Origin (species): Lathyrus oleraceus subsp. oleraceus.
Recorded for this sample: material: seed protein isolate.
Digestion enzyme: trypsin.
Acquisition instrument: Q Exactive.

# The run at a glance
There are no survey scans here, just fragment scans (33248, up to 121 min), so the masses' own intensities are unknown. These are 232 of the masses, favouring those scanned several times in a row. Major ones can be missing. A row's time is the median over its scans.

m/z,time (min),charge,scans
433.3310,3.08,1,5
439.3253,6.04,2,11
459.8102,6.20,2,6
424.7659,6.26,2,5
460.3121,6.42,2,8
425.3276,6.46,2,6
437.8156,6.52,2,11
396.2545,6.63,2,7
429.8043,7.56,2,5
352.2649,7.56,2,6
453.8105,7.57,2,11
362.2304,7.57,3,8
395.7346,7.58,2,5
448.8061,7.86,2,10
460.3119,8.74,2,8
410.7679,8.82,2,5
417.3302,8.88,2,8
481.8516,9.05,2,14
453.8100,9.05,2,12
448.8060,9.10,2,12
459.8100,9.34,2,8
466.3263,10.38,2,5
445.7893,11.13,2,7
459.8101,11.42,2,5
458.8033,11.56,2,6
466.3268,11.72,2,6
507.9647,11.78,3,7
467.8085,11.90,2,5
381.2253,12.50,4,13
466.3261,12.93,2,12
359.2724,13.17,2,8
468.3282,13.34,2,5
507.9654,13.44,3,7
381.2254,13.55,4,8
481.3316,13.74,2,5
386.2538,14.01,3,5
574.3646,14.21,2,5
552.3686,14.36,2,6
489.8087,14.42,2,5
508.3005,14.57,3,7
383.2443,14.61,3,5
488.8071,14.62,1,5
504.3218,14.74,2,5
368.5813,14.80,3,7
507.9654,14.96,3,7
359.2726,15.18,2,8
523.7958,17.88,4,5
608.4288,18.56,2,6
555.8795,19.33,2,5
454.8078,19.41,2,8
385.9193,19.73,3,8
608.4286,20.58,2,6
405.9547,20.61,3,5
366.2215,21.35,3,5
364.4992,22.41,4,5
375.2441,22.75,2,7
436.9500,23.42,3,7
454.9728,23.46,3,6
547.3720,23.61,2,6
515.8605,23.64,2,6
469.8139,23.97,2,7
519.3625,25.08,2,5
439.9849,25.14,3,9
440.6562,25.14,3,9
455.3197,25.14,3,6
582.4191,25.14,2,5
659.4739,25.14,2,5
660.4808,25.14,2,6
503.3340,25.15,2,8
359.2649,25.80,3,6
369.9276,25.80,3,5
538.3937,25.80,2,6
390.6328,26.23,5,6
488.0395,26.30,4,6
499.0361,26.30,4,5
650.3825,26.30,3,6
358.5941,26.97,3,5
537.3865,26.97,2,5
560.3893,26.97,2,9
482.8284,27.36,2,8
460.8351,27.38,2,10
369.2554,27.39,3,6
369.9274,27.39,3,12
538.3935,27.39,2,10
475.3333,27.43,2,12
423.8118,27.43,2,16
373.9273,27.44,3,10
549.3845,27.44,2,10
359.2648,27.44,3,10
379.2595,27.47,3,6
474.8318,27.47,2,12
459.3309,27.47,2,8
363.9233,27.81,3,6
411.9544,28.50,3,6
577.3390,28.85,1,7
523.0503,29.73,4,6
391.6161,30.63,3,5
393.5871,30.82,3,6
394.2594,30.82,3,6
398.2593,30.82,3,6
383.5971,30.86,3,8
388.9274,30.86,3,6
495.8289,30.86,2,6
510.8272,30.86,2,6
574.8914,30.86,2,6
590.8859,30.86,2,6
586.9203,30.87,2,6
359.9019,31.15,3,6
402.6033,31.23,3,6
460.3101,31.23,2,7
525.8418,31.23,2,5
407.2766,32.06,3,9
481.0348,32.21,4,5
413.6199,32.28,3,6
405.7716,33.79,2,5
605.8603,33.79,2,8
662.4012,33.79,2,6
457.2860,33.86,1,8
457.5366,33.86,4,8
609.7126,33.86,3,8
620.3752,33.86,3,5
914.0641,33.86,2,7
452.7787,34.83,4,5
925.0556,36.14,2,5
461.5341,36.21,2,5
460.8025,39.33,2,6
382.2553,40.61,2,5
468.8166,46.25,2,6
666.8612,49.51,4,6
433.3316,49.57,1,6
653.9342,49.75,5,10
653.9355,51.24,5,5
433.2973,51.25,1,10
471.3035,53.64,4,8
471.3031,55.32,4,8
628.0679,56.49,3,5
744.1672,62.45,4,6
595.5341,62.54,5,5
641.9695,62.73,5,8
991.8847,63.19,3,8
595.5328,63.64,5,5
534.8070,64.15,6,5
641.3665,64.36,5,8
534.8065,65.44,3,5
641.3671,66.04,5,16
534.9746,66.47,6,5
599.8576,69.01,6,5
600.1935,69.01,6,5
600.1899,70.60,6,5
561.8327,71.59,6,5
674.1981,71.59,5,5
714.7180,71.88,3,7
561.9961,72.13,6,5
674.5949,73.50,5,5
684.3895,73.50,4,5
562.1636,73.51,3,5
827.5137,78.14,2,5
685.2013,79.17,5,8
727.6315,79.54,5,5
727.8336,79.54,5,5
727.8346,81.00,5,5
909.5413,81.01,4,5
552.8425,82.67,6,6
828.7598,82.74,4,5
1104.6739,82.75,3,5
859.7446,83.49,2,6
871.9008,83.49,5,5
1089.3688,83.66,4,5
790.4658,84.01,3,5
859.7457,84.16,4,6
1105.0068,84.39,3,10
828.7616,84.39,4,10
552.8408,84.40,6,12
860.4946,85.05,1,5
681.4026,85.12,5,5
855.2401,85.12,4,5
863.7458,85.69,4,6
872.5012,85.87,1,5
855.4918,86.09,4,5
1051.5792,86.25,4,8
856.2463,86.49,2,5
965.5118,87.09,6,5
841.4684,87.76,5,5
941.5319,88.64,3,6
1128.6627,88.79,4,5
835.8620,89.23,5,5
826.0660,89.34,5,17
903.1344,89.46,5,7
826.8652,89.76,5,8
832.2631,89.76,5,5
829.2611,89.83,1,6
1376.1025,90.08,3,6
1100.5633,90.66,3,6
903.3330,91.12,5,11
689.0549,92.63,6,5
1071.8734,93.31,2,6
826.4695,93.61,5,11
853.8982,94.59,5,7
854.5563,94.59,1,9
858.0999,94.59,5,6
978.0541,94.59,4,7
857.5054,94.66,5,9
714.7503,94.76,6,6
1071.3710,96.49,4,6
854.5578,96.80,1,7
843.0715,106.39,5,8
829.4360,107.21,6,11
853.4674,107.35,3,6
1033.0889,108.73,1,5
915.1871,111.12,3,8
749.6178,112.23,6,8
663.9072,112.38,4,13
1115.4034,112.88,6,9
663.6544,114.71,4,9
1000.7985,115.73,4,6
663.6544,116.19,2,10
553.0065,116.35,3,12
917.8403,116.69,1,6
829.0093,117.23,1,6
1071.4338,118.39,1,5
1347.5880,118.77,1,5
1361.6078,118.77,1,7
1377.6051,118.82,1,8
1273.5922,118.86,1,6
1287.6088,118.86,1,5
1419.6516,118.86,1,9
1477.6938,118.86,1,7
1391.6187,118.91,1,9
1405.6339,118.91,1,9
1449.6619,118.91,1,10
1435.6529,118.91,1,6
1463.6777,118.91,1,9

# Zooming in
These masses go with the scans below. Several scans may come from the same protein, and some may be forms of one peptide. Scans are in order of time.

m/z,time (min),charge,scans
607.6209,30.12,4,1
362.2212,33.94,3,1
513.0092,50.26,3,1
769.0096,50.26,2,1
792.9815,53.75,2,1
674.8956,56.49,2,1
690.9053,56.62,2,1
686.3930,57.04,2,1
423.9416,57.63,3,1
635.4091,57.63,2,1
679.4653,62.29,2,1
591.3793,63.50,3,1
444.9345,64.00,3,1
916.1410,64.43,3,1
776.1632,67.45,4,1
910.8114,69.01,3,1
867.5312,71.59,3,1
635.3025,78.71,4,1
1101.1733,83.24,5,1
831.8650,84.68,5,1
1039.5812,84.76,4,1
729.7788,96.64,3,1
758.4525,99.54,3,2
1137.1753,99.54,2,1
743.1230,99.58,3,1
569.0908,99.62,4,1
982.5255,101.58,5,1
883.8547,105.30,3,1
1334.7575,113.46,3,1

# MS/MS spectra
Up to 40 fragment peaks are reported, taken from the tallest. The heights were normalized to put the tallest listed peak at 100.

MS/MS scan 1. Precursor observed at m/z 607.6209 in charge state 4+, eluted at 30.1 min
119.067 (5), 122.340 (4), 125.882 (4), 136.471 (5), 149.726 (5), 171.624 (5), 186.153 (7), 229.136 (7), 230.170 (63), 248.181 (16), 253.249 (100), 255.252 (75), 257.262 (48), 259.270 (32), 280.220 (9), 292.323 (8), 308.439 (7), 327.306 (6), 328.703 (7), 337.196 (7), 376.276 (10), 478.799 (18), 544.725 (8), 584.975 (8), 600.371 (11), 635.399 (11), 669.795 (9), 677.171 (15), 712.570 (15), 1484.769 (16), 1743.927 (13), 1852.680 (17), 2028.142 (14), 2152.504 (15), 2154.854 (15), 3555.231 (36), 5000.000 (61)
Peaks accounted for: none made
Assignment: no peptide assigned

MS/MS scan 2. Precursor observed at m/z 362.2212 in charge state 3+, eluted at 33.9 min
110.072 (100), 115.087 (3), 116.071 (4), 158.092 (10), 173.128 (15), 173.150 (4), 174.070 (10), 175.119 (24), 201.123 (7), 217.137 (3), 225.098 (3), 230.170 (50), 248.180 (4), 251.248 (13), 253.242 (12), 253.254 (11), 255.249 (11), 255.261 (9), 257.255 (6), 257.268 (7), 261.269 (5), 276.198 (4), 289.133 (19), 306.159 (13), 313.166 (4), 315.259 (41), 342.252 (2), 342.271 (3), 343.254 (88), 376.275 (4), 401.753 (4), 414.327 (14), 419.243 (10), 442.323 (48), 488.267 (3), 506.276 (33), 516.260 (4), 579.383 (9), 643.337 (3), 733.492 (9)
Peaks accounted for:
mz,ion
110.072,immonium H
158.092,y1-NH3
173.128,int(SI-CO)
175.119,y1
201.123,int(SI)
225.098,int(HS)
230.170,whole tag
289.133,y2-NH3
306.159,y2
313.166,y5-H2O 2+
315.259,a1
343.254,b1
414.327,a2
419.243,y3
442.323,b2
488.267,y4-H2O
506.276,y4
579.383,b3
643.337,y5
Assignment: (+229.16)-LVHSIMR
Reliability: 0.99
Source protein: Multiple inositol polyphosphate phosphatase 1 (KIW84_053807, A0A9D4WTP7)

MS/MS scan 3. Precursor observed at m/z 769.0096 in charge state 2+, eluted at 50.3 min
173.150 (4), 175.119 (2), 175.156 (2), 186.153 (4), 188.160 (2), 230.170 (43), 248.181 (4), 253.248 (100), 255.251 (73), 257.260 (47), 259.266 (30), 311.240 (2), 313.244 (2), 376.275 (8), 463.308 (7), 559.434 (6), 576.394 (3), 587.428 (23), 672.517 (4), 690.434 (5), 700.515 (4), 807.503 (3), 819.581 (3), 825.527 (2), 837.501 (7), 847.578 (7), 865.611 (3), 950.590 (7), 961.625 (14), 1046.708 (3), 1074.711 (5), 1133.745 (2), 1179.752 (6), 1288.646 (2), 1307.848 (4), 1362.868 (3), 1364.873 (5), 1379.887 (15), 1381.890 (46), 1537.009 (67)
Peaks accounted for:
mz,ion
230.170,whole tag
376.275,y1
463.308,y2
559.434,a1
576.394,y3
587.428,b1
672.517,a2
690.434,y4
700.515,b2
819.581,a3
837.501,y5
847.578,b3
950.590,y6
961.625,b4
1046.708,a5
1074.711,b5
1537.009,parent
Assignment: (+229.16)-K(+229.16)LFNLSK(+229.16)
Reliability: 0.99
Source protein: 40S ribosomal protein S6 (KIW84_072990, A0A9D4VMF3)

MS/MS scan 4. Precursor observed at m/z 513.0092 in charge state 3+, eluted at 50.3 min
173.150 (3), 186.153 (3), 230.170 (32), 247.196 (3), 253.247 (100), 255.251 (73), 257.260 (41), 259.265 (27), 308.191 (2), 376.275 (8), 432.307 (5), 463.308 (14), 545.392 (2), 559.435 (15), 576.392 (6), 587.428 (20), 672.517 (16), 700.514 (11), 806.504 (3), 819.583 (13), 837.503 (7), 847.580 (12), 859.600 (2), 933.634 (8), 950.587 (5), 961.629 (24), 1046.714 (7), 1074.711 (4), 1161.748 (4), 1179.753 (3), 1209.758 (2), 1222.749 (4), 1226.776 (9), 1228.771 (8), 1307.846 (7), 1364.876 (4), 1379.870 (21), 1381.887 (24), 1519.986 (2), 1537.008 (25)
Same neutral mass as scan 3, in a different charge state and at about the same time. Shared peaks include scan 3's b3, b4, b5, y1, y2, y3, y5 and y6.
Peaks accounted for:
mz,ion
230.170,whole tag
376.275,y1
463.308,y2
559.435,a1
576.392,y3
587.428,b1
672.517,a2
700.514,b2
819.583,a3
837.503,y5
847.580,b3
933.634,a4
950.587,y6
961.629,b4
1046.714,a5
1074.711,b5
1161.748,b6
1537.008,parent
Assignment: (+229.16)-K(+229.16)LFNLSK(+229.16)
Reliability: 0.99
Source protein: 40S ribosomal protein S6 (KIW84_072990, A0A9D4VMF3)

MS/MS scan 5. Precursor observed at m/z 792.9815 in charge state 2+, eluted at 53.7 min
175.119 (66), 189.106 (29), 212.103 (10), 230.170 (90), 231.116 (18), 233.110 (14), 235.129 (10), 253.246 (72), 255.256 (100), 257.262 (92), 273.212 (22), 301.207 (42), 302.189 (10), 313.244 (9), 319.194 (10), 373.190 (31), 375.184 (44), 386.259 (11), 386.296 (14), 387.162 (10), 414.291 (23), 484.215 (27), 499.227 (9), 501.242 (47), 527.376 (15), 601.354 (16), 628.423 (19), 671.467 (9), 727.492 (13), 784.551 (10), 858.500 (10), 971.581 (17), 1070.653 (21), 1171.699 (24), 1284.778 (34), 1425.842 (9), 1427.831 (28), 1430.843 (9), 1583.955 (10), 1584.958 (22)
Peaks accounted for:
mz,ion
175.119,y1
230.170,whole tag
273.212,a1
301.207,b1
386.296,a2
414.291,b2
1584.958,parent
Assignment: [+229.1629]-ALVPVVC[+45.9877]INLLR
Reliability: 0.55
Source protein: Phosphoinositide phosphatase sac9 (KIW84_073093, A0A9D4VN80), if the peptide is right

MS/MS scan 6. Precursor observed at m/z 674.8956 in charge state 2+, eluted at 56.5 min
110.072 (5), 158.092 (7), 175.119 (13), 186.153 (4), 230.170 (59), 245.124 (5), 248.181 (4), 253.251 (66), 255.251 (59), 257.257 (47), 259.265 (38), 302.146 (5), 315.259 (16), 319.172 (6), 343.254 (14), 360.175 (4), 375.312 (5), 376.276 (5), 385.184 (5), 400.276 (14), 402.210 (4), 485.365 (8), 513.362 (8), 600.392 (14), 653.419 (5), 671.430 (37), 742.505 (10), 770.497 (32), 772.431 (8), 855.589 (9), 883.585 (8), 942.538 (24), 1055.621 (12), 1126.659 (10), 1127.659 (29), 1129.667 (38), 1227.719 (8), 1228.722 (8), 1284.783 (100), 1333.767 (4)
Peaks accounted for:
mz,ion
158.092,y1-NH3
175.119,y1
230.170,whole tag
245.124,y2-NH3
302.146,y3-NH3
315.259,a1
319.172,y3
343.254,b1
400.276,b2
402.210,y4-CH4SO
485.365,a3
513.362,b3
600.392,b4
653.419,b5-H2O
671.430,b5
742.505,a6
770.497,b6
772.431,y8-CH4SO
855.589,a7
883.585,b7
942.538,y10-CH4SO
Assignment: (+229.16)-LGLSAVIM(+15.99)GSR
Reliability: 0.99
Source protein: Universal stress protein phos34 (KIW84_044052, A0A9D5ASI6)

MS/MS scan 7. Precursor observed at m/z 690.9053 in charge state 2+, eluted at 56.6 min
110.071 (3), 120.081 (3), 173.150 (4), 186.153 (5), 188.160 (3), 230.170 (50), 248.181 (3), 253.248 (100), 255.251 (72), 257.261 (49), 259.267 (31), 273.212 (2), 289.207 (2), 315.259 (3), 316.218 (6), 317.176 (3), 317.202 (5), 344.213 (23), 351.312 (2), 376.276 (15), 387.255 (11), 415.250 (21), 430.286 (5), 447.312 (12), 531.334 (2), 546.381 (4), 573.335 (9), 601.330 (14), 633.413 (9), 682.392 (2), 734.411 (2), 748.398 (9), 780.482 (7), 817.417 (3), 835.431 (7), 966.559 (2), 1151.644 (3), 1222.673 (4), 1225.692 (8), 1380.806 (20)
Peaks accounted for:
mz,ion
120.081,immonium F
230.170,whole tag
316.218,a1
344.213,b1
376.276,y1
387.255,a2
415.250,b2
430.286,y2-NH3
447.312,y2
546.381,y3
573.335,a3
601.330,b3
633.413,y4
682.392,parent-NH3 2+
748.398,b4
780.482,y5
817.417,b5-H2O
835.431,b5
966.559,y6
1380.806,parent
Assignment: (+229.16)-NAWFSVAK(+229.16)
Reliability: 0.99
Source protein: Protein disulfide-isomerase 5-2 (KIW84_065079, A0A9D4WEF3)

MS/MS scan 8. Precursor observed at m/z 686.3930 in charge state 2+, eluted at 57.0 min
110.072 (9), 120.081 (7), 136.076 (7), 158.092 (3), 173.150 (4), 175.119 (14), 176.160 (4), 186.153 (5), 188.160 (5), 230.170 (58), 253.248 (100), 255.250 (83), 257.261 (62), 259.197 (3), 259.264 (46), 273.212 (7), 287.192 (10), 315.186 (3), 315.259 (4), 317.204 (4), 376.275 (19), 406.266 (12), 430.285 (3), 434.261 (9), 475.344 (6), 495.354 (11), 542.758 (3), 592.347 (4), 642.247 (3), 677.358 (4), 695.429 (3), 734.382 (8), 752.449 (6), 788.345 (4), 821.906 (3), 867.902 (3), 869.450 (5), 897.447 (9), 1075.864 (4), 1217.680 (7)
Peaks accounted for:
mz,ion
120.081,immonium F
136.076,immonium Y
230.170,whole tag
259.197,a1
287.192,b1
376.275,y1
406.266,a2
434.261,b2
475.344,y2
592.347,a3
677.358,b4
695.429,y4
734.382,b5
752.449,y5
869.450,a6
897.447,b6
Assignment: (+229.16)-GFWGGYVK(+229.16)
Reliability: 0.99
Source protein: alpha-amylase (KIW84_043901, A0A9D5AVA4)

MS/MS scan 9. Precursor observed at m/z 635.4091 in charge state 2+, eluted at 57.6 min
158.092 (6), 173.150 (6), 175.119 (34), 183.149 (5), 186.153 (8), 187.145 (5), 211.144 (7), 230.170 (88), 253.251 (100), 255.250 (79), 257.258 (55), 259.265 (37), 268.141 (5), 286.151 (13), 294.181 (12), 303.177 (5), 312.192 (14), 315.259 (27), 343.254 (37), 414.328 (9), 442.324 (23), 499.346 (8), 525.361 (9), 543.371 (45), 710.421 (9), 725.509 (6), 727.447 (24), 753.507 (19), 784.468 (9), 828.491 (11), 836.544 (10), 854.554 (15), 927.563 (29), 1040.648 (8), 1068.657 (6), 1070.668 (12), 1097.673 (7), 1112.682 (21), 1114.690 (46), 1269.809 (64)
Peaks accounted for:
mz,ion
158.092,y1-NH3
175.119,y1
230.170,whole tag
286.151,y2-NH3
294.181,int(TPL-H2O)
303.177,y2
312.192,int(TPL)
315.259,a1
343.254,b1
414.328,a2
442.324,b2
525.361,b3-H2O
543.371,b3
710.421,y6-NH3
725.509,a5
727.447,y6
753.507,b5
828.491,y7
836.544,b6-H2O
854.554,b6
927.563,y8
1269.809,parent
Assignment: (+229.16)-LVTPLTLQR
Reliability: 0.99
Source protein: 40S ribosomal protein S6 (KIW84_072990, A0A9D4VMF3)

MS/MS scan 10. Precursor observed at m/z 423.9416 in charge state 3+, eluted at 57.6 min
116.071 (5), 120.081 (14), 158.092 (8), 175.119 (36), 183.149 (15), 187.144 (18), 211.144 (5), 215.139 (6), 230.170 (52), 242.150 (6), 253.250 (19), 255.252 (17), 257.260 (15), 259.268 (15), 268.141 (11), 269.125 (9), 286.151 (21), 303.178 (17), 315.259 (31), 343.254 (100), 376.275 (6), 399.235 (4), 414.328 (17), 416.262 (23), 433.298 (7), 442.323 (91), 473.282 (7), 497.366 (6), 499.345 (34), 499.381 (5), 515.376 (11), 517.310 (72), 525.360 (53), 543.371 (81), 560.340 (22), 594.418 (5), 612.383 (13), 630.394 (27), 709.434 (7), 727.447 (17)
Same neutral mass as scan 9, in a different charge state and at about the same time. Shared peaks include that scan's b1, b2, b3, y1, y2 and y6.
Peaks accounted for:
mz,ion
158.092,y1-NH3
175.119,y1
183.149,int(PL-CO)
187.144,int(LT-CO)
211.144,int(PL)
215.139,int(LT)
230.170,whole tag
242.150,int(LQ)
286.151,y2-NH3
303.178,y2
315.259,a1
343.254,b1
399.235,y3-NH3
414.328,a2
416.262,y3
442.323,b2
515.376,a3
517.310,y4
525.360,b3-H2O
543.371,b3
612.383,y5-H2O
630.394,y5
709.434,y6-H2O
727.447,y6
Assignment: (+229.16)-LVTPLTLQR
Reliability: 0.99
Source protein: 40S ribosomal protein S6 (KIW84_072990, A0A9D4VMF3)

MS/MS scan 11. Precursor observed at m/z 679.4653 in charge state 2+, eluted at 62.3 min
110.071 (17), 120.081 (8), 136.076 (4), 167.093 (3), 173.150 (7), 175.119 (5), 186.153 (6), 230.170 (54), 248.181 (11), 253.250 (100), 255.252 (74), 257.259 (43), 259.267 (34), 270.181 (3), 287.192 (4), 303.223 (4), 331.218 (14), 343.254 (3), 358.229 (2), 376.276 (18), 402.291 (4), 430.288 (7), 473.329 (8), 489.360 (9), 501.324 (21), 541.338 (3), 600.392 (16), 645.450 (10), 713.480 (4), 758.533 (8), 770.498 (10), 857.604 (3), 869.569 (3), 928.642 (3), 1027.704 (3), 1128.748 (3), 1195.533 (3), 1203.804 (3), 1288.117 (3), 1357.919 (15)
Peaks accounted for:
mz,ion
230.170,whole tag
270.181,int(VAV)
303.223,a1
331.218,b1
376.276,y1
402.291,a2
430.288,b2
473.329,a3
489.360,y2
501.324,b3
600.392,b4
645.450,y4
713.480,b5
758.533,y5
770.498,b6
857.604,y6
869.569,b7
928.642,y7
1027.704,y8
1357.919,parent
Assignment: (+229.16)-TVAVIGVLK(+229.16)
Reliability: 0.99
Source protein: Beta-adaptin-like protein (KIW84_050802, A0A9D4WKR5)

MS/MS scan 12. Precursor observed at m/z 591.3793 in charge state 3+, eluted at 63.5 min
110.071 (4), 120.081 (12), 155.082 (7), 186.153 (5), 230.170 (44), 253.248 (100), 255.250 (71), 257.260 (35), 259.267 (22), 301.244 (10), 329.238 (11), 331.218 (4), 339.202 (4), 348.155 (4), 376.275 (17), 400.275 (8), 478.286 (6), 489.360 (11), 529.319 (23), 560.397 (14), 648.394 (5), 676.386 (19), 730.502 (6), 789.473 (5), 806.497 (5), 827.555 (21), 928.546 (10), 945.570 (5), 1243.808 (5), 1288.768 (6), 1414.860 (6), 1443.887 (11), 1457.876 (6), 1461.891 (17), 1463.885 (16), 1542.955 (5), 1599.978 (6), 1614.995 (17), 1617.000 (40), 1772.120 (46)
Peaks accounted for:
mz,ion
120.081,immonium F
230.170,whole tag
301.244,a1
329.238,b1
339.202,int(PGIA)
348.155,int(AEF)
376.275,y1
400.275,b2
489.360,y2
529.319,b3
560.397,y3
648.394,a4
676.386,b4
730.502,y5
789.473,b5
827.555,y6
928.546,b6-NH3
945.570,b6
1243.808,y9
1443.887,y11
1772.120,parent
Assignment: (+229.16)-VAEFLRPGIALK(+229.16)
Reliability: 0.99
Source protein: Villin-2 (KIW84_032499, A0A9D4XV13)

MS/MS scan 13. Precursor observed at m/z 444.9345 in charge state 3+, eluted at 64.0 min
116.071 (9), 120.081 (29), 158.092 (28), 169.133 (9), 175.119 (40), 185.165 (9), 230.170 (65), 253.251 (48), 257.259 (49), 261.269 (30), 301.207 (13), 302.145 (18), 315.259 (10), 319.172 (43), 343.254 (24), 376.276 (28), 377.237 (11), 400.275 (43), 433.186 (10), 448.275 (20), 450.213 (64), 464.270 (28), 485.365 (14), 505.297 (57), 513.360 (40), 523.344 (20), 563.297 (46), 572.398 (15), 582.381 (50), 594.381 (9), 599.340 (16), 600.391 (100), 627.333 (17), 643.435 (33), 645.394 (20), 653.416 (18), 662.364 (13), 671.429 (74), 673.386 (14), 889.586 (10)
Relative to scan 6, the neutral mass is about 15.99 Da lighter. Shared peaks include scan 6's b1, b2, b3, b4, b5, y1 and y3.
Peaks accounted for:
mz,ion
158.092,y1-NH3
175.119,y1
230.170,whole tag
302.145,y3-NH3
315.259,a1
319.172,y3
343.254,b1
400.275,b2
433.186,y4-NH3
450.213,y4
485.365,a3
513.360,b3
563.297,y5
572.398,a4
582.381,b4-H2O
600.391,b4
643.435,a5
653.416,b5-H2O
662.364,y6
671.429,b5
Assignment: (+229.16)-LGLSAVIMGSR
Reliability: 0.99
Source protein: Universal stress protein phos34 (KIW84_044052, A0A9D5ASI6)

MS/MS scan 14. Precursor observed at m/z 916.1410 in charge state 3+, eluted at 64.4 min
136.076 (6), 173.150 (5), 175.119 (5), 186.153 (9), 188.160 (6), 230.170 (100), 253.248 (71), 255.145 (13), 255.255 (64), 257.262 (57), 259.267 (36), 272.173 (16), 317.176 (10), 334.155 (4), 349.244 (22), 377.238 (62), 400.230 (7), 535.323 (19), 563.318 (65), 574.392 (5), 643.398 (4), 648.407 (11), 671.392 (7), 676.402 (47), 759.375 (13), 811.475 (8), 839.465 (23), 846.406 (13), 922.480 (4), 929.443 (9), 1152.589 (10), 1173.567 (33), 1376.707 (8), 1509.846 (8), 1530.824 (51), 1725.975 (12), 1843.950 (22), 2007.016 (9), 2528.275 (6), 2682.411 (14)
Peaks accounted for:
mz,ion
136.076,immonium Y
175.119,y1
230.170,whole tag
255.145,y2-NH3
272.173,y2
349.244,a1
377.238,b1
400.230,y3
535.323,a2
563.318,b2
648.407,a3
671.392,int(PTDK(+229.16))
676.402,b3
759.375,y7
811.475,a4
839.465,b4
846.406,y8
929.443,y9-CH4SO
1152.589,b7
1173.567,y11-CH4SO
1509.846,b8
1530.824,y12-CH4SO
1843.950,y15-CH4SO
2007.016,y16-CH4SO
Assignment: (+229.16)-FWIYPTDK(+229.16)PFM(+15.99)SGSNTQPR
Reliability: 0.99
Source protein: Alginate lyase 2 domain-containing protein (KIW84_052050, A0A9D4WR29)

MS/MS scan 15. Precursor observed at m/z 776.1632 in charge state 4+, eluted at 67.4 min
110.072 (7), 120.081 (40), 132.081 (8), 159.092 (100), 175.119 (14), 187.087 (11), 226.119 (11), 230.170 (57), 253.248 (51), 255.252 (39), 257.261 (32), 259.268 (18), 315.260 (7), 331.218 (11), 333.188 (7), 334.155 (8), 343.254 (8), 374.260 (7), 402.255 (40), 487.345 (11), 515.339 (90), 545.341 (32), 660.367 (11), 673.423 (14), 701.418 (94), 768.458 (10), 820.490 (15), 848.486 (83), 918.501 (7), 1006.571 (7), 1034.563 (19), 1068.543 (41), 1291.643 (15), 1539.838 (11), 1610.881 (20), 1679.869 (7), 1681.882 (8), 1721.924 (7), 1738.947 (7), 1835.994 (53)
Peaks accounted for:
mz,ion
110.072,immonium H
120.081,immonium F
159.092,immonium W
175.119,y1
226.119,int(PQ)
230.170,whole tag
331.218,b1
333.188,y3
334.155,int(WF)
374.260,a2
402.255,b2
487.345,a3
515.339,b3
545.341,y5
660.367,y6
673.423,a4
701.418,b4
768.458,int(PQANK(+229.16))
820.490,a5
848.486,b5
918.501,y15 2+
1006.571,a6
1034.563,b6
1068.543,y10
1539.838,y12
1610.881,y13
1721.924,y14-NH3
1738.947,y14
1835.994,y15
Assignment: (+229.16)-TAIWFWMTPQANK(+229.16)PSSHDVITGR
Reliability: 0.99
Source protein: Endochitinase (P36907)

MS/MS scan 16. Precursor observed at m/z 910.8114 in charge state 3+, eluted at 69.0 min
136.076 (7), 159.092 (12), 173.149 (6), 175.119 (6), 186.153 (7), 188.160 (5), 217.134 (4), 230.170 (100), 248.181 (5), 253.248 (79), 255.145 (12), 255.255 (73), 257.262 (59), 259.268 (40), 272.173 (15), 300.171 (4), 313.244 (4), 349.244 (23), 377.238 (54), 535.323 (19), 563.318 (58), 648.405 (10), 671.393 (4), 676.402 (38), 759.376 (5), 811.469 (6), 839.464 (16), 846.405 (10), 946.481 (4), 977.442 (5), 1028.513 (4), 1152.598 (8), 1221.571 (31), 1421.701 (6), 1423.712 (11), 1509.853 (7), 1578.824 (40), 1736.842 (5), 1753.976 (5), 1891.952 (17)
Compared with scan 14, this peptide measures about 15.99 Da lighter. The peaks in common include that scan's b3, b4, b7, b8, y1, y2, y7 and y8.
Peaks accounted for:
mz,ion
136.076,immonium Y
159.092,immonium W
175.119,y1
230.170,whole tag
255.145,y2-NH3
272.173,y2
300.171,int(WI)
349.244,a1
377.238,b1
535.323,a2
563.318,b2
648.405,a3
671.393,int(PTDK(+229.16))
676.402,b3
759.376,y7
811.469,a4
839.464,b4
846.405,y8
946.481,y15 2+
977.442,y9
1152.598,b7
1221.571,y11
1509.853,b8
1578.824,y12
1753.976,b10
1891.952,y15
Assignment: (+229.16)-FWIYPTDK(+229.16)PFMSGSNTQPR
Reliability: 0.99
Source protein: Alginate lyase 2 domain-containing protein (KIW84_052050, A0A9D4WR29)

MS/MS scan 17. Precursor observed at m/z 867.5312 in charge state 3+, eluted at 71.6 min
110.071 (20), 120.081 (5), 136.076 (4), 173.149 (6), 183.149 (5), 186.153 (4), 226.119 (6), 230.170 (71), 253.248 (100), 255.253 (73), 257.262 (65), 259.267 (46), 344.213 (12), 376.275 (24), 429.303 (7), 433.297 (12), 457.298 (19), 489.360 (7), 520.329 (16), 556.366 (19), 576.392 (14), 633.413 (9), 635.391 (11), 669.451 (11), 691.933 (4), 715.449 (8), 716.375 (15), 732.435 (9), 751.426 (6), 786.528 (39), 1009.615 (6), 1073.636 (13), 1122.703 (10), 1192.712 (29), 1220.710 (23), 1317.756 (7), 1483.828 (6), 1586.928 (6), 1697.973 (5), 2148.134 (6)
Peaks accounted for:
mz,ion
120.081,immonium F
230.170,whole tag
376.275,y1
489.360,y2
576.392,y3
716.375,b5
751.426,b10 2+
786.528,y5
1073.636,b6
1192.712,a7
1220.710,b7
1317.756,b8
1483.828,b10-H2O
1697.973,b12-H2O
Assignment: (+229.16)-QSVGDK(+229.16)FPPSLTVPLSLK(+229.16)
Reliability: 0.98
Source protein: MGS-like domain-containing protein (KIW84_056180, A0A9D5AKZ2)

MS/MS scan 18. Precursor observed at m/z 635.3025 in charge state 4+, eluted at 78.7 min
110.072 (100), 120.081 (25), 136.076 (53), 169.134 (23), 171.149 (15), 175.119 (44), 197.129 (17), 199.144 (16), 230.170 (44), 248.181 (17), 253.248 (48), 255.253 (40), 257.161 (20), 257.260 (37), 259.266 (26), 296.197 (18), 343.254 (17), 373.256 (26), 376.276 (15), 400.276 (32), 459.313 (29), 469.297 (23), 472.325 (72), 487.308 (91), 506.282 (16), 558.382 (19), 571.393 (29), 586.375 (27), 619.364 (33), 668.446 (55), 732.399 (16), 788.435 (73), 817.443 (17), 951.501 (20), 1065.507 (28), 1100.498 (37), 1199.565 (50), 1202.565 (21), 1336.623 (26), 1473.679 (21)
Peaks accounted for:
mz,ion
110.072,immonium H
136.076,immonium Y
169.134,int(PV-CO)
171.149,int(VV-CO)
175.119,y1
197.129,int(PV)
199.144,int(VV)
230.170,whole tag
257.161,y2-NH3
296.197,int(PVV)
343.254,b1
373.256,y3
400.276,b2
459.313,a3
469.297,b3-H2O
472.325,y4
487.308,b3
558.382,a4
571.393,y5
586.375,b4
668.446,y6
788.435,b6
817.443,y7
951.501,b7
1065.507,y9
1100.498,b8
1199.565,b9
1202.565,y10
1336.623,b10
1473.679,b11
Assignment: [+229.1629]-LGSVSDYC[+45.9877]VHHC[+45.9877]VC[+45.9877]PVVVVR
Reliability: 0.90
Source protein: Universal stress protein phos34 (KIW84_044052, A0A9D5ASI6)

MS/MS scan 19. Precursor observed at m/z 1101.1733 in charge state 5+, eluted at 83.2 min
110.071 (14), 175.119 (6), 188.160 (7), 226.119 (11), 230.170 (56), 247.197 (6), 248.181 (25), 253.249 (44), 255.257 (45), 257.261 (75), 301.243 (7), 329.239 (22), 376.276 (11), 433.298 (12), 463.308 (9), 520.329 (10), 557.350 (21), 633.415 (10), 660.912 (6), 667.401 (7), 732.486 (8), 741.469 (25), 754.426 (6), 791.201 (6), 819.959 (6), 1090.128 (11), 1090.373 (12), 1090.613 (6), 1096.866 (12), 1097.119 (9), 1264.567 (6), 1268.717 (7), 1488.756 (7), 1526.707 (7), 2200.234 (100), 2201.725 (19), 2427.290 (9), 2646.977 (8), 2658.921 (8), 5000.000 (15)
Peaks accounted for: none made
Assignment: no peptide assigned

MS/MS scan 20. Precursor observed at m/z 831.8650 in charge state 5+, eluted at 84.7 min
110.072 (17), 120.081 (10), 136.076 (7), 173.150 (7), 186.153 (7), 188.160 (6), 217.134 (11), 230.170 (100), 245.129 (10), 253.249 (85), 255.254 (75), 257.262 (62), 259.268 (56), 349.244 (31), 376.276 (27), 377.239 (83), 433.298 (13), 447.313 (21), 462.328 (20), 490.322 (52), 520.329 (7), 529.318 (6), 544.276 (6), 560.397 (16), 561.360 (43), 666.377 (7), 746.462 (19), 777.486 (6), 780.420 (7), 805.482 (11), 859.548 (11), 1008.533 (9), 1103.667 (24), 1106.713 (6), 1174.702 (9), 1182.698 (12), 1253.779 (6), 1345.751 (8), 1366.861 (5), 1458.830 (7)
Peaks accounted for:
mz,ion
110.072,immonium H
136.076,immonium Y
230.170,whole tag
376.276,y1
433.298,y2
1182.698,b6
1345.751,b7
1458.830,b8
Assignment: (+229.16)-HK(+229.16)VETEYLPLYSTYGLGLTTWSPLGSGVLTGK(+229.16)
Reliability: 0.60
Source protein: Probable voltage-gated potassium channel subunit beta (KIW84_061311, A0A9D4W4P0), if the peptide is right
Probable second peptide in the scan: (+229.16)-FIAPFLGELAK(+229.16)/2 at m/z 832.52, with y2 447.313, b2 490.322, y3 560.397, b3 561.360, y5 746.462, b5 805.482, y6 859.548, y8 1103.667, y9 1174.702

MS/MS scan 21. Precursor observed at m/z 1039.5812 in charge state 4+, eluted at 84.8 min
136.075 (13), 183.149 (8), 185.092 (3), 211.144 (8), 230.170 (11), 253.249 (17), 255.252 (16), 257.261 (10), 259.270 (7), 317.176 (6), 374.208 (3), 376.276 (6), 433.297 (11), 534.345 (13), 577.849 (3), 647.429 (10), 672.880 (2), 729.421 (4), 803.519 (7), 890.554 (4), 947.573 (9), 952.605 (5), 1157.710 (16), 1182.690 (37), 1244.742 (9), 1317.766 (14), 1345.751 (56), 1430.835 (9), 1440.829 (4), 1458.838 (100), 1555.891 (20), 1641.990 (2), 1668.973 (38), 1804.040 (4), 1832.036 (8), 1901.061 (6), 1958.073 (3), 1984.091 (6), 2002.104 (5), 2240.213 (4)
Peaks accounted for:
mz,ion
136.075,immonium Y
183.149,int(LP-CO)
185.092,int(SP)
211.144,int(LP)
230.170,whole tag
374.208,int(YLP)
376.276,y1
433.297,y2
534.345,y3
647.429,y4
803.519,y6
890.554,y7
947.573,y8
952.605,b4
1157.710,y10
1182.690,b6
1244.742,y11
1317.766,a7
1345.751,b7
1430.835,a8
1440.829,b8-H2O
1458.838,b8
1555.891,b9
1668.973,b10
1804.040,a11
1832.036,b11
1901.061,b12-H2O
2002.104,b13-H2O
2240.213,b15
Assignment: (+229.16)-HK(+229.16)VETEYLPLYSTYGLGLTTWSPLGSGVLTGK(+229.16)
Reliability: 0.99
Source protein: Probable voltage-gated potassium channel subunit beta (KIW84_061311, A0A9D4W4P0)

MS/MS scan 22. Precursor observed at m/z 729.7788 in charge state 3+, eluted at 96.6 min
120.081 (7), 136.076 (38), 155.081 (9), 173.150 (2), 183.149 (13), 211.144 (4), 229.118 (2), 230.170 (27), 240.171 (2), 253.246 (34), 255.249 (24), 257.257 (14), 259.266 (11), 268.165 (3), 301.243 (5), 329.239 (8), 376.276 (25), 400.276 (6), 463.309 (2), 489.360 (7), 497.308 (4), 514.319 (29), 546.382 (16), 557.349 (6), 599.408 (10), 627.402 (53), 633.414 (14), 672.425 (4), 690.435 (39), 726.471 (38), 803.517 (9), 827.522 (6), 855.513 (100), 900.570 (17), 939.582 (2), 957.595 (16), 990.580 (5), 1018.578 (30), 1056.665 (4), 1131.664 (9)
Peaks accounted for:
mz,ion
136.076,immonium Y
155.081,int(GP)
183.149,int(PL-CO)
211.144,int(PL)
229.118,int(VE)
230.170,whole tag
268.165,int(GPL)
301.243,a1
329.239,b1
376.276,y1
400.276,b2
489.360,y2
514.319,b3
546.382,y3
599.408,a4
627.402,b4
633.414,y4
672.425,y5-H2O
690.435,y5
726.471,b5
803.517,y6
827.522,a6
855.513,b6
900.570,y7
939.582,y8-H2O
957.595,y8
990.580,a7
1018.578,b7
1056.665,y9
1131.664,b8
Assignment: (+229.16)-VANLVEYLVGPLGSGLK(+229.16)
Reliability: 0.99
Source protein: Beta-adaptin-like protein (KIW84_050802, A0A9D4WKR5)

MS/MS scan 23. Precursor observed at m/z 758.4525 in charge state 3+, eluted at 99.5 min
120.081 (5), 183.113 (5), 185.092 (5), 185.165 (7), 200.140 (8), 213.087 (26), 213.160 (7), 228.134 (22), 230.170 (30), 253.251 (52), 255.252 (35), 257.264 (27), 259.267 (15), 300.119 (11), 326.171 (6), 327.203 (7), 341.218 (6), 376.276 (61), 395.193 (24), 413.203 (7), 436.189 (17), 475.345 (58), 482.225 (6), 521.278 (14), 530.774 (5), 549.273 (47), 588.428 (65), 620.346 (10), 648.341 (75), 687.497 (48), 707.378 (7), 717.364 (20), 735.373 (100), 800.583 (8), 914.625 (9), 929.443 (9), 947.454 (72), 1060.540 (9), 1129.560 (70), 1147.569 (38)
Peaks accounted for:
mz,ion
185.092,int(SP)
185.165,int(IV-CO)
200.140,int(LN-CO)
213.087,int(PD)
213.160,int(IV)
228.134,int(LN)
230.170,whole tag
300.119,int(SPD)
326.171,int(PDL)
327.203,int(VLN)
341.218,int(LNL)
376.276,y1
413.203,int(SPDL)
436.189,b2
475.345,y2
521.278,a3
549.273,b3
588.428,y3
620.346,a4
648.341,b4
687.497,y4
707.378,a5
717.364,b5-H2O
735.373,b5
800.583,y5
914.625,y6
929.443,b7-H2O
947.454,b7
1060.540,b8
1129.560,b9-H2O
1147.569,b9
Assignment: [+229.1629]-GC[+45.9877]IVSPDLSVLNLVIVK[+229.1629]
Reliability: 0.90
Source protein: 40S ribosomal protein S6 (KIW84_072990, A0A9D4VMF3)

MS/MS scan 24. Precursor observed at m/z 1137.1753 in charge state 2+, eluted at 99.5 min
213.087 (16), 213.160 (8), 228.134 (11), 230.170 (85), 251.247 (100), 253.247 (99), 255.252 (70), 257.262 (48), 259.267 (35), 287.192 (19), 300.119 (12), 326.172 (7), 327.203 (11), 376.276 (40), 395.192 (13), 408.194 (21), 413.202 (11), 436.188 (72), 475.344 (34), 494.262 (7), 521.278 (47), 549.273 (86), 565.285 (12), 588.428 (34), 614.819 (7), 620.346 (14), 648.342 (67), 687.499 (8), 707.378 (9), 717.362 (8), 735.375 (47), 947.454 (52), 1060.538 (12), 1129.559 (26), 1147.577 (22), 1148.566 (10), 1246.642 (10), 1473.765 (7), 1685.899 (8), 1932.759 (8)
Same neutral mass as scan 23, in a different charge state and at about the same time. Recurring here: that scan's b5, b7, b8, b9, y1, y2, y3 and y4.
Peaks accounted for:
mz,ion
213.087,int(PD)
213.160,int(IV)
228.134,int(LN)
230.170,whole tag
287.192,b1
300.119,int(SPD)
326.172,int(PDL)
327.203,int(VLN)
376.276,y1
408.194,a2
413.202,int(SPDL)
436.188,b2
475.344,y2
521.278,a3
549.273,b3
588.428,y3
620.346,a4
648.342,b4
687.499,y4
707.378,a5
717.362,b5-H2O
735.375,b5
947.454,b7
1060.538,b8
1129.559,b9-H2O
1147.577,b9
1246.642,b10
1473.765,b12
Assignment: [+229.1629]-GC[+45.9877]IVSPDLSVLNLVIVK[+229.1629]
Reliability: 0.90
Source protein: 40S ribosomal protein S6 (KIW84_072990, A0A9D4VMF3)

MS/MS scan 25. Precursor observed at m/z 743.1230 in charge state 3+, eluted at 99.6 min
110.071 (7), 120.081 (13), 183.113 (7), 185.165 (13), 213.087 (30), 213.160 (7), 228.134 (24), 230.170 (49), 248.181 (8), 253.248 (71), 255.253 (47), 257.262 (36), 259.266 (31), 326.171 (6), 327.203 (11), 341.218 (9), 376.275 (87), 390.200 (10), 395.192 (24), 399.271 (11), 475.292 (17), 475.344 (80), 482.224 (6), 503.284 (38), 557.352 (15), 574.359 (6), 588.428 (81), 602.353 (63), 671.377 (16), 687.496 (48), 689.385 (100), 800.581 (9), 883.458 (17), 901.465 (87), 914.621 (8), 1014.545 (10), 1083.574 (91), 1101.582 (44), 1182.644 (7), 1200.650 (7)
Against scan 23, this peptide measures about 45.99 Da lighter. Shared peaks include scan 23's y1, y2, y3, y4, y5 and y6. Shifted by that mass: that scan's b2 to 390.200, b3 to 503.284, b4 to 602.353, b5 to 689.385, b7 to 901.465.
Peaks accounted for:
mz,ion
185.165,int(IV-CO)
213.087,int(PD)
213.160,int(IV)
228.134,int(LN)
230.170,whole tag
326.171,int(PDL)
327.203,int(VLN)
341.218,int(LNL)
376.275,y1
390.200,b2
475.292,a3
475.344,y2
503.284,b3
574.359,a4
588.428,y3
602.353,b4
671.377,b5-H2O
687.496,y4
689.385,b5
800.581,y5
883.458,b7-H2O
901.465,b7
914.621,y6
1014.545,b8
1083.574,b9-H2O
1101.582,b9
1182.644,b10-H2O
1200.650,b10
Assignment: [+229.1629]-GCIVSPDLSVLNLVIVK[+229.1629]
Reliability: 0.90
Source protein: 40S ribosomal protein S6 (KIW84_072990, A0A9D4VMF3)

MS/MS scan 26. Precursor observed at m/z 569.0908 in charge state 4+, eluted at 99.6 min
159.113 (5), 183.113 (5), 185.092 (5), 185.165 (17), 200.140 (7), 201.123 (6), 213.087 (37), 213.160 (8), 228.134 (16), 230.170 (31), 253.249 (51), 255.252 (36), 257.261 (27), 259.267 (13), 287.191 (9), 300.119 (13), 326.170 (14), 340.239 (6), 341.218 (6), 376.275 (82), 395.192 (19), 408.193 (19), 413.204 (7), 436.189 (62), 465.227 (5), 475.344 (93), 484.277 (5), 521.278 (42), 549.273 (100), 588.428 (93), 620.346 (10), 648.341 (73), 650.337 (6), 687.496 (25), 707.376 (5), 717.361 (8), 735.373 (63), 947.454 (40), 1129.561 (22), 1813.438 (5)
Same neutral mass as scan 23, at another charge and at about the same time. Recurring here: scan 23's b3, b4, b5, b7, y1, y2, y3 and y4.
Peaks accounted for:
mz,ion
183.113,int(LS-H2O)
185.092,int(SP)
185.165,int(IV-CO)
200.140,int(LN-CO)
201.123,int(LS)
213.087,int(PD)
213.160,int(IV)
228.134,int(LN)
230.170,whole tag
287.191,b1
300.119,int(SPD)
326.170,int(PDL)
341.218,int(LNL)
376.275,y1
408.193,a2
413.204,int(SPDL)
436.189,b2
475.344,y2
521.278,a3
549.273,b3
588.428,y3
620.346,a4
648.341,b4
687.496,y4
707.376,a5
717.361,b5-H2O
735.373,b5
947.454,b7
1129.561,b9-H2O
Assignment: [+229.1629]-GC[+45.9877]IVSPDLSVLNLVIVK[+229.1629]
Reliability: 0.90
Source protein: 40S ribosomal protein S6 (KIW84_072990, A0A9D4VMF3)

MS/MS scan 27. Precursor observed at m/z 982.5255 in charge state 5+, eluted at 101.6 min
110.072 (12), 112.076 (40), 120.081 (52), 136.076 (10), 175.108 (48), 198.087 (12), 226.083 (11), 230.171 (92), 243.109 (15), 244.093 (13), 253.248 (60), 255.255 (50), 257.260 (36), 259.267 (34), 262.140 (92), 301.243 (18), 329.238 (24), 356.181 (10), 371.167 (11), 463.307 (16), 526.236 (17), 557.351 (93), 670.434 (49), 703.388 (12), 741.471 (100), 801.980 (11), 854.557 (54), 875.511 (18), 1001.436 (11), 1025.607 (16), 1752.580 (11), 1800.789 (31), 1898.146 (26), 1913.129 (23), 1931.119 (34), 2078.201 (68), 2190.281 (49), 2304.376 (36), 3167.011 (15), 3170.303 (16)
Peaks accounted for:
mz,ion
110.072,immonium H
120.081,immonium F
136.076,immonium Y
230.171,whole tag
526.236,b2
875.511,y7
1001.436,b6
1800.789,b13
1898.146,y15
Assignment: [+229.1629]-FC[+45.9877]PYNTVLYDHGDPSINTVLTAPTDK[+229.1629]PGVALLDFVIFPPR with an M+1 precursor
Reliability: 0.55
Next best: [+229.1629]-FC[+45.9877]PYNTVLYDHGDPSIN[+0.9840]TVLTAPTDK[+229.1629]PGVALLDFVIFPPR (0.05)
The 1 Da shift has two readings: isotope or deamidation.
Source protein: Homogentisate 1,2-dioxygenase (KIW84_044122, A0A9D4XK84), if the peptide is right

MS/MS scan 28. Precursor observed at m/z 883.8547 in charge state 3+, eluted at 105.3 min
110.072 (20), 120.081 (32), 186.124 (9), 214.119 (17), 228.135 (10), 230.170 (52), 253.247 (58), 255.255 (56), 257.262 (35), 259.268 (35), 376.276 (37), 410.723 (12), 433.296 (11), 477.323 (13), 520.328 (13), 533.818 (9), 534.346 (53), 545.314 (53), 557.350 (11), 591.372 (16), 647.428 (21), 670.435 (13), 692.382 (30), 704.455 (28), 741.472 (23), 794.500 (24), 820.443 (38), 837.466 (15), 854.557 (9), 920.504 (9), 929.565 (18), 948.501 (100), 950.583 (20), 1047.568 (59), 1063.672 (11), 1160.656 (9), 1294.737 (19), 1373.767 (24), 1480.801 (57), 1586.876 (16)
Peaks accounted for:
mz,ion
120.081,immonium F
186.124,int(NV-CO)
214.119,int(NV)
228.135,int(QV)
230.170,whole tag
376.276,y1
477.323,y2
534.346,y3
545.314,b3
647.428,y4
692.382,b4
794.500,y5
820.443,b5
920.504,a6
948.501,b6
950.583,y7
1047.568,b7
1063.672,y8
1160.656,b8
1373.767,b10
1586.876,b12
Assignment: (+229.16)-LSDFQQVINVNVLGVFLGTK(+229.16)
Reliability: 0.99
Source protein: Secoisolariciresinol dehydrogenase-like (KIW84_074374, A0A9D4VR44)

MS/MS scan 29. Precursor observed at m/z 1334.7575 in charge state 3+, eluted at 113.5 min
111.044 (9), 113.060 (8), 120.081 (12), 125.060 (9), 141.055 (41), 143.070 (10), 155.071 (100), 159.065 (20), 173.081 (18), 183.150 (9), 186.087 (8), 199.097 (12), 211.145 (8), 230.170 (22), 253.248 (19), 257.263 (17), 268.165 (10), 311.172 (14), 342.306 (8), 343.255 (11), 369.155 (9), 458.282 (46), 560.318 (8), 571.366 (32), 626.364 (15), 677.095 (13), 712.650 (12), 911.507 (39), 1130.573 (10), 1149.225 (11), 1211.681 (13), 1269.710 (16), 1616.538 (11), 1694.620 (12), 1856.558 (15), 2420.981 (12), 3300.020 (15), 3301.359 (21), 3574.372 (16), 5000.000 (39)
Peaks accounted for:
mz,ion
120.081,immonium F
230.170,whole tag
268.165,int(LGP)
343.255,b1
458.282,b2
560.318,y5
571.366,b3
911.507,b6
1211.681,y11
Assignment: (+229.16)-IDLPENINIFGQQLSLGPLLQSLGPLENVVANISR with an M+1 precursor
Reliability: 0.55
Source protein: Plastoglobulin-1, chloroplastic (PG1, Q9ZP40), if the peptide is right

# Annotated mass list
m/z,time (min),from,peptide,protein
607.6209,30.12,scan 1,unassigned,-
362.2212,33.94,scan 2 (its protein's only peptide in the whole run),(+229.16)-LVHSIMR,Multiple inositol polyphosphate phosphatase 1 (A0A9D4WTP7) (rests on one peptide)
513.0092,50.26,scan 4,(+229.16)-K(+229.16)LFNLSK(+229.16),40S ribosomal protein S6 (A0A9D4VMF3)
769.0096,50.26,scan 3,(+229.16)-K(+229.16)LFNLSK(+229.16),40S ribosomal protein S6 (A0A9D4VMF3)
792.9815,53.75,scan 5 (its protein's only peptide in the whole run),[+229.1629]-ALVPVVC[+45.9877]INLLR (uncertain),"Phosphoinositide phosphatase sac9 (A0A9D4VN80), if the peptide is right (rests on one peptide)"
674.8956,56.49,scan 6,(+229.16)-LGLSAVIM(+15.99)GSR,Universal stress protein phos34 (A0A9D5ASI6)
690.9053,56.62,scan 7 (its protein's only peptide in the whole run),(+229.16)-NAWFSVAK(+229.16),Protein disulfide-isomerase 5-2 (A0A9D4WEF3) (rests on one peptide)
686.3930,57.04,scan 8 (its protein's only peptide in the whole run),(+229.16)-GFWGGYVK(+229.16),alpha-amylase (A0A9D5AVA4) (rests on one peptide)
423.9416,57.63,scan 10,(+229.16)-LVTPLTLQR,40S ribosomal protein S6 (A0A9D4VMF3)
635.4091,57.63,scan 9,(+229.16)-LVTPLTLQR,40S ribosomal protein S6 (A0A9D4VMF3)
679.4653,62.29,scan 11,(+229.16)-TVAVIGVLK(+229.16),Beta-adaptin-like protein (A0A9D4WKR5)
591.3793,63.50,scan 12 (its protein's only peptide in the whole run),(+229.16)-VAEFLRPGIALK(+229.16),Villin-2 (A0A9D4XV13) (rests on one peptide)
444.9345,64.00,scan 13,(+229.16)-LGLSAVIMGSR,Universal stress protein phos34 (A0A9D5ASI6)
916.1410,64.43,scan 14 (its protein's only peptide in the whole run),(+229.16)-FWIYPTDK(+229.16)PFM(+15.99)SGSNTQPR,Alginate lyase 2 domain-containing protein (A0A9D4WR29) (rests on one peptide)
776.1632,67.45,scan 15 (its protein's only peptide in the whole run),(+229.16)-TAIWFWMTPQANK(+229.16)PSSHDVITGR,Endochitinase (P36907) (rests on one peptide)
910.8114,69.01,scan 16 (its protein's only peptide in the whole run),(+229.16)-FWIYPTDK(+229.16)PFMSGSNTQPR,Alginate lyase 2 domain-containing protein (A0A9D4WR29) (rests on one peptide)
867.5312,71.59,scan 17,(+229.16)-QSVGDK(+229.16)FPPSLTVPLSLK(+229.16),MGS-like domain-containing protein (A0A9D5AKZ2)
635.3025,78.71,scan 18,[+229.1629]-LGSVSDYC[+45.9877]VHHC[+45.9877]VC[+45.9877]PVVVVR,Universal stress protein phos34 (A0A9D5ASI6)
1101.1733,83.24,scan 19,unassigned,-
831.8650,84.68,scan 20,(+229.16)-HK(+229.16)VETEYLPLYSTYGLGLTTWSPLGSGVLTGK(+229.16) (uncertain),"Probable voltage-gated potassium channel subunit beta (A0A9D4W4P0), if the peptide is right"
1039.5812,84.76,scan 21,(+229.16)-HK(+229.16)VETEYLPLYSTYGLGLTTWSPLGSGVLTGK(+229.16),Probable voltage-gated potassium channel subunit beta (A0A9D4W4P0)
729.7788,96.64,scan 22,(+229.16)-VANLVEYLVGPLGSGLK(+229.16),Beta-adaptin-like protein (A0A9D4WKR5)
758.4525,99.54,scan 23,[+229.1629]-GC[+45.9877]IVSPDLSVLNLVIVK[+229.1629],40S ribosomal protein S6 (A0A9D4VMF3)
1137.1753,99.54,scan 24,[+229.1629]-GC[+45.9877]IVSPDLSVLNLVIVK[+229.1629],40S ribosomal protein S6 (A0A9D4VMF3)
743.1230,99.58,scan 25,[+229.1629]-GCIVSPDLSVLNLVIVK[+229.1629],40S ribosomal protein S6 (A0A9D4VMF3)
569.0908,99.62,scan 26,[+229.1629]-GC[+45.9877]IVSPDLSVLNLVIVK[+229.1629],40S ribosomal protein S6 (A0A9D4VMF3)
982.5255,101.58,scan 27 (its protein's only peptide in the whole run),[+229.1629]-FC[+45.9877]PYNTVLYDHGDPSINTVLTAPTDK[+229.1629]PGVALLDFVIFPPR with an M+1 precursor (uncertain),"Homogentisate 1,2-dioxygenase (A0A9D4XK84), if the peptide is right (rests on one peptide)"
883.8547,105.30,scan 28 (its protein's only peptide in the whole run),(+229.16)-LSDFQQVINVNVLGVFLGTK(+229.16),Secoisolariciresinol dehydrogenase-like (A0A9D4VR44) (rests on one peptide)
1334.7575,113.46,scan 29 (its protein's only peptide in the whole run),(+229.16)-IDLPENINIFGQQLSLGPLLQSLGPLENVVANISR with an M+1 precursor (uncertain),"PG1, if the peptide is right (rests on one peptide)"

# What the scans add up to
- Scans 3, 4, 9, 10, 23, 24, 25 and 26: 3 peptides of 40S ribosomal protein S6 (KIW84_072990, A0A9D4VMF3). These scans cover residues 101-117, 145-151 and 183-191 of its 249 residues.
- Scans 6, 13 and 18: 2 peptides of Universal stress protein phos34 (KIW84_044052, A0A9D5ASI6). These scans cover residues 172-182 and 195-214 of its 329 residues.
- Scans 11 and 22: 2 peptides of Beta-adaptin-like protein (KIW84_050802, A0A9D4WKR5). These scans cover residues 138-154 and 162-170 of its 854 residues.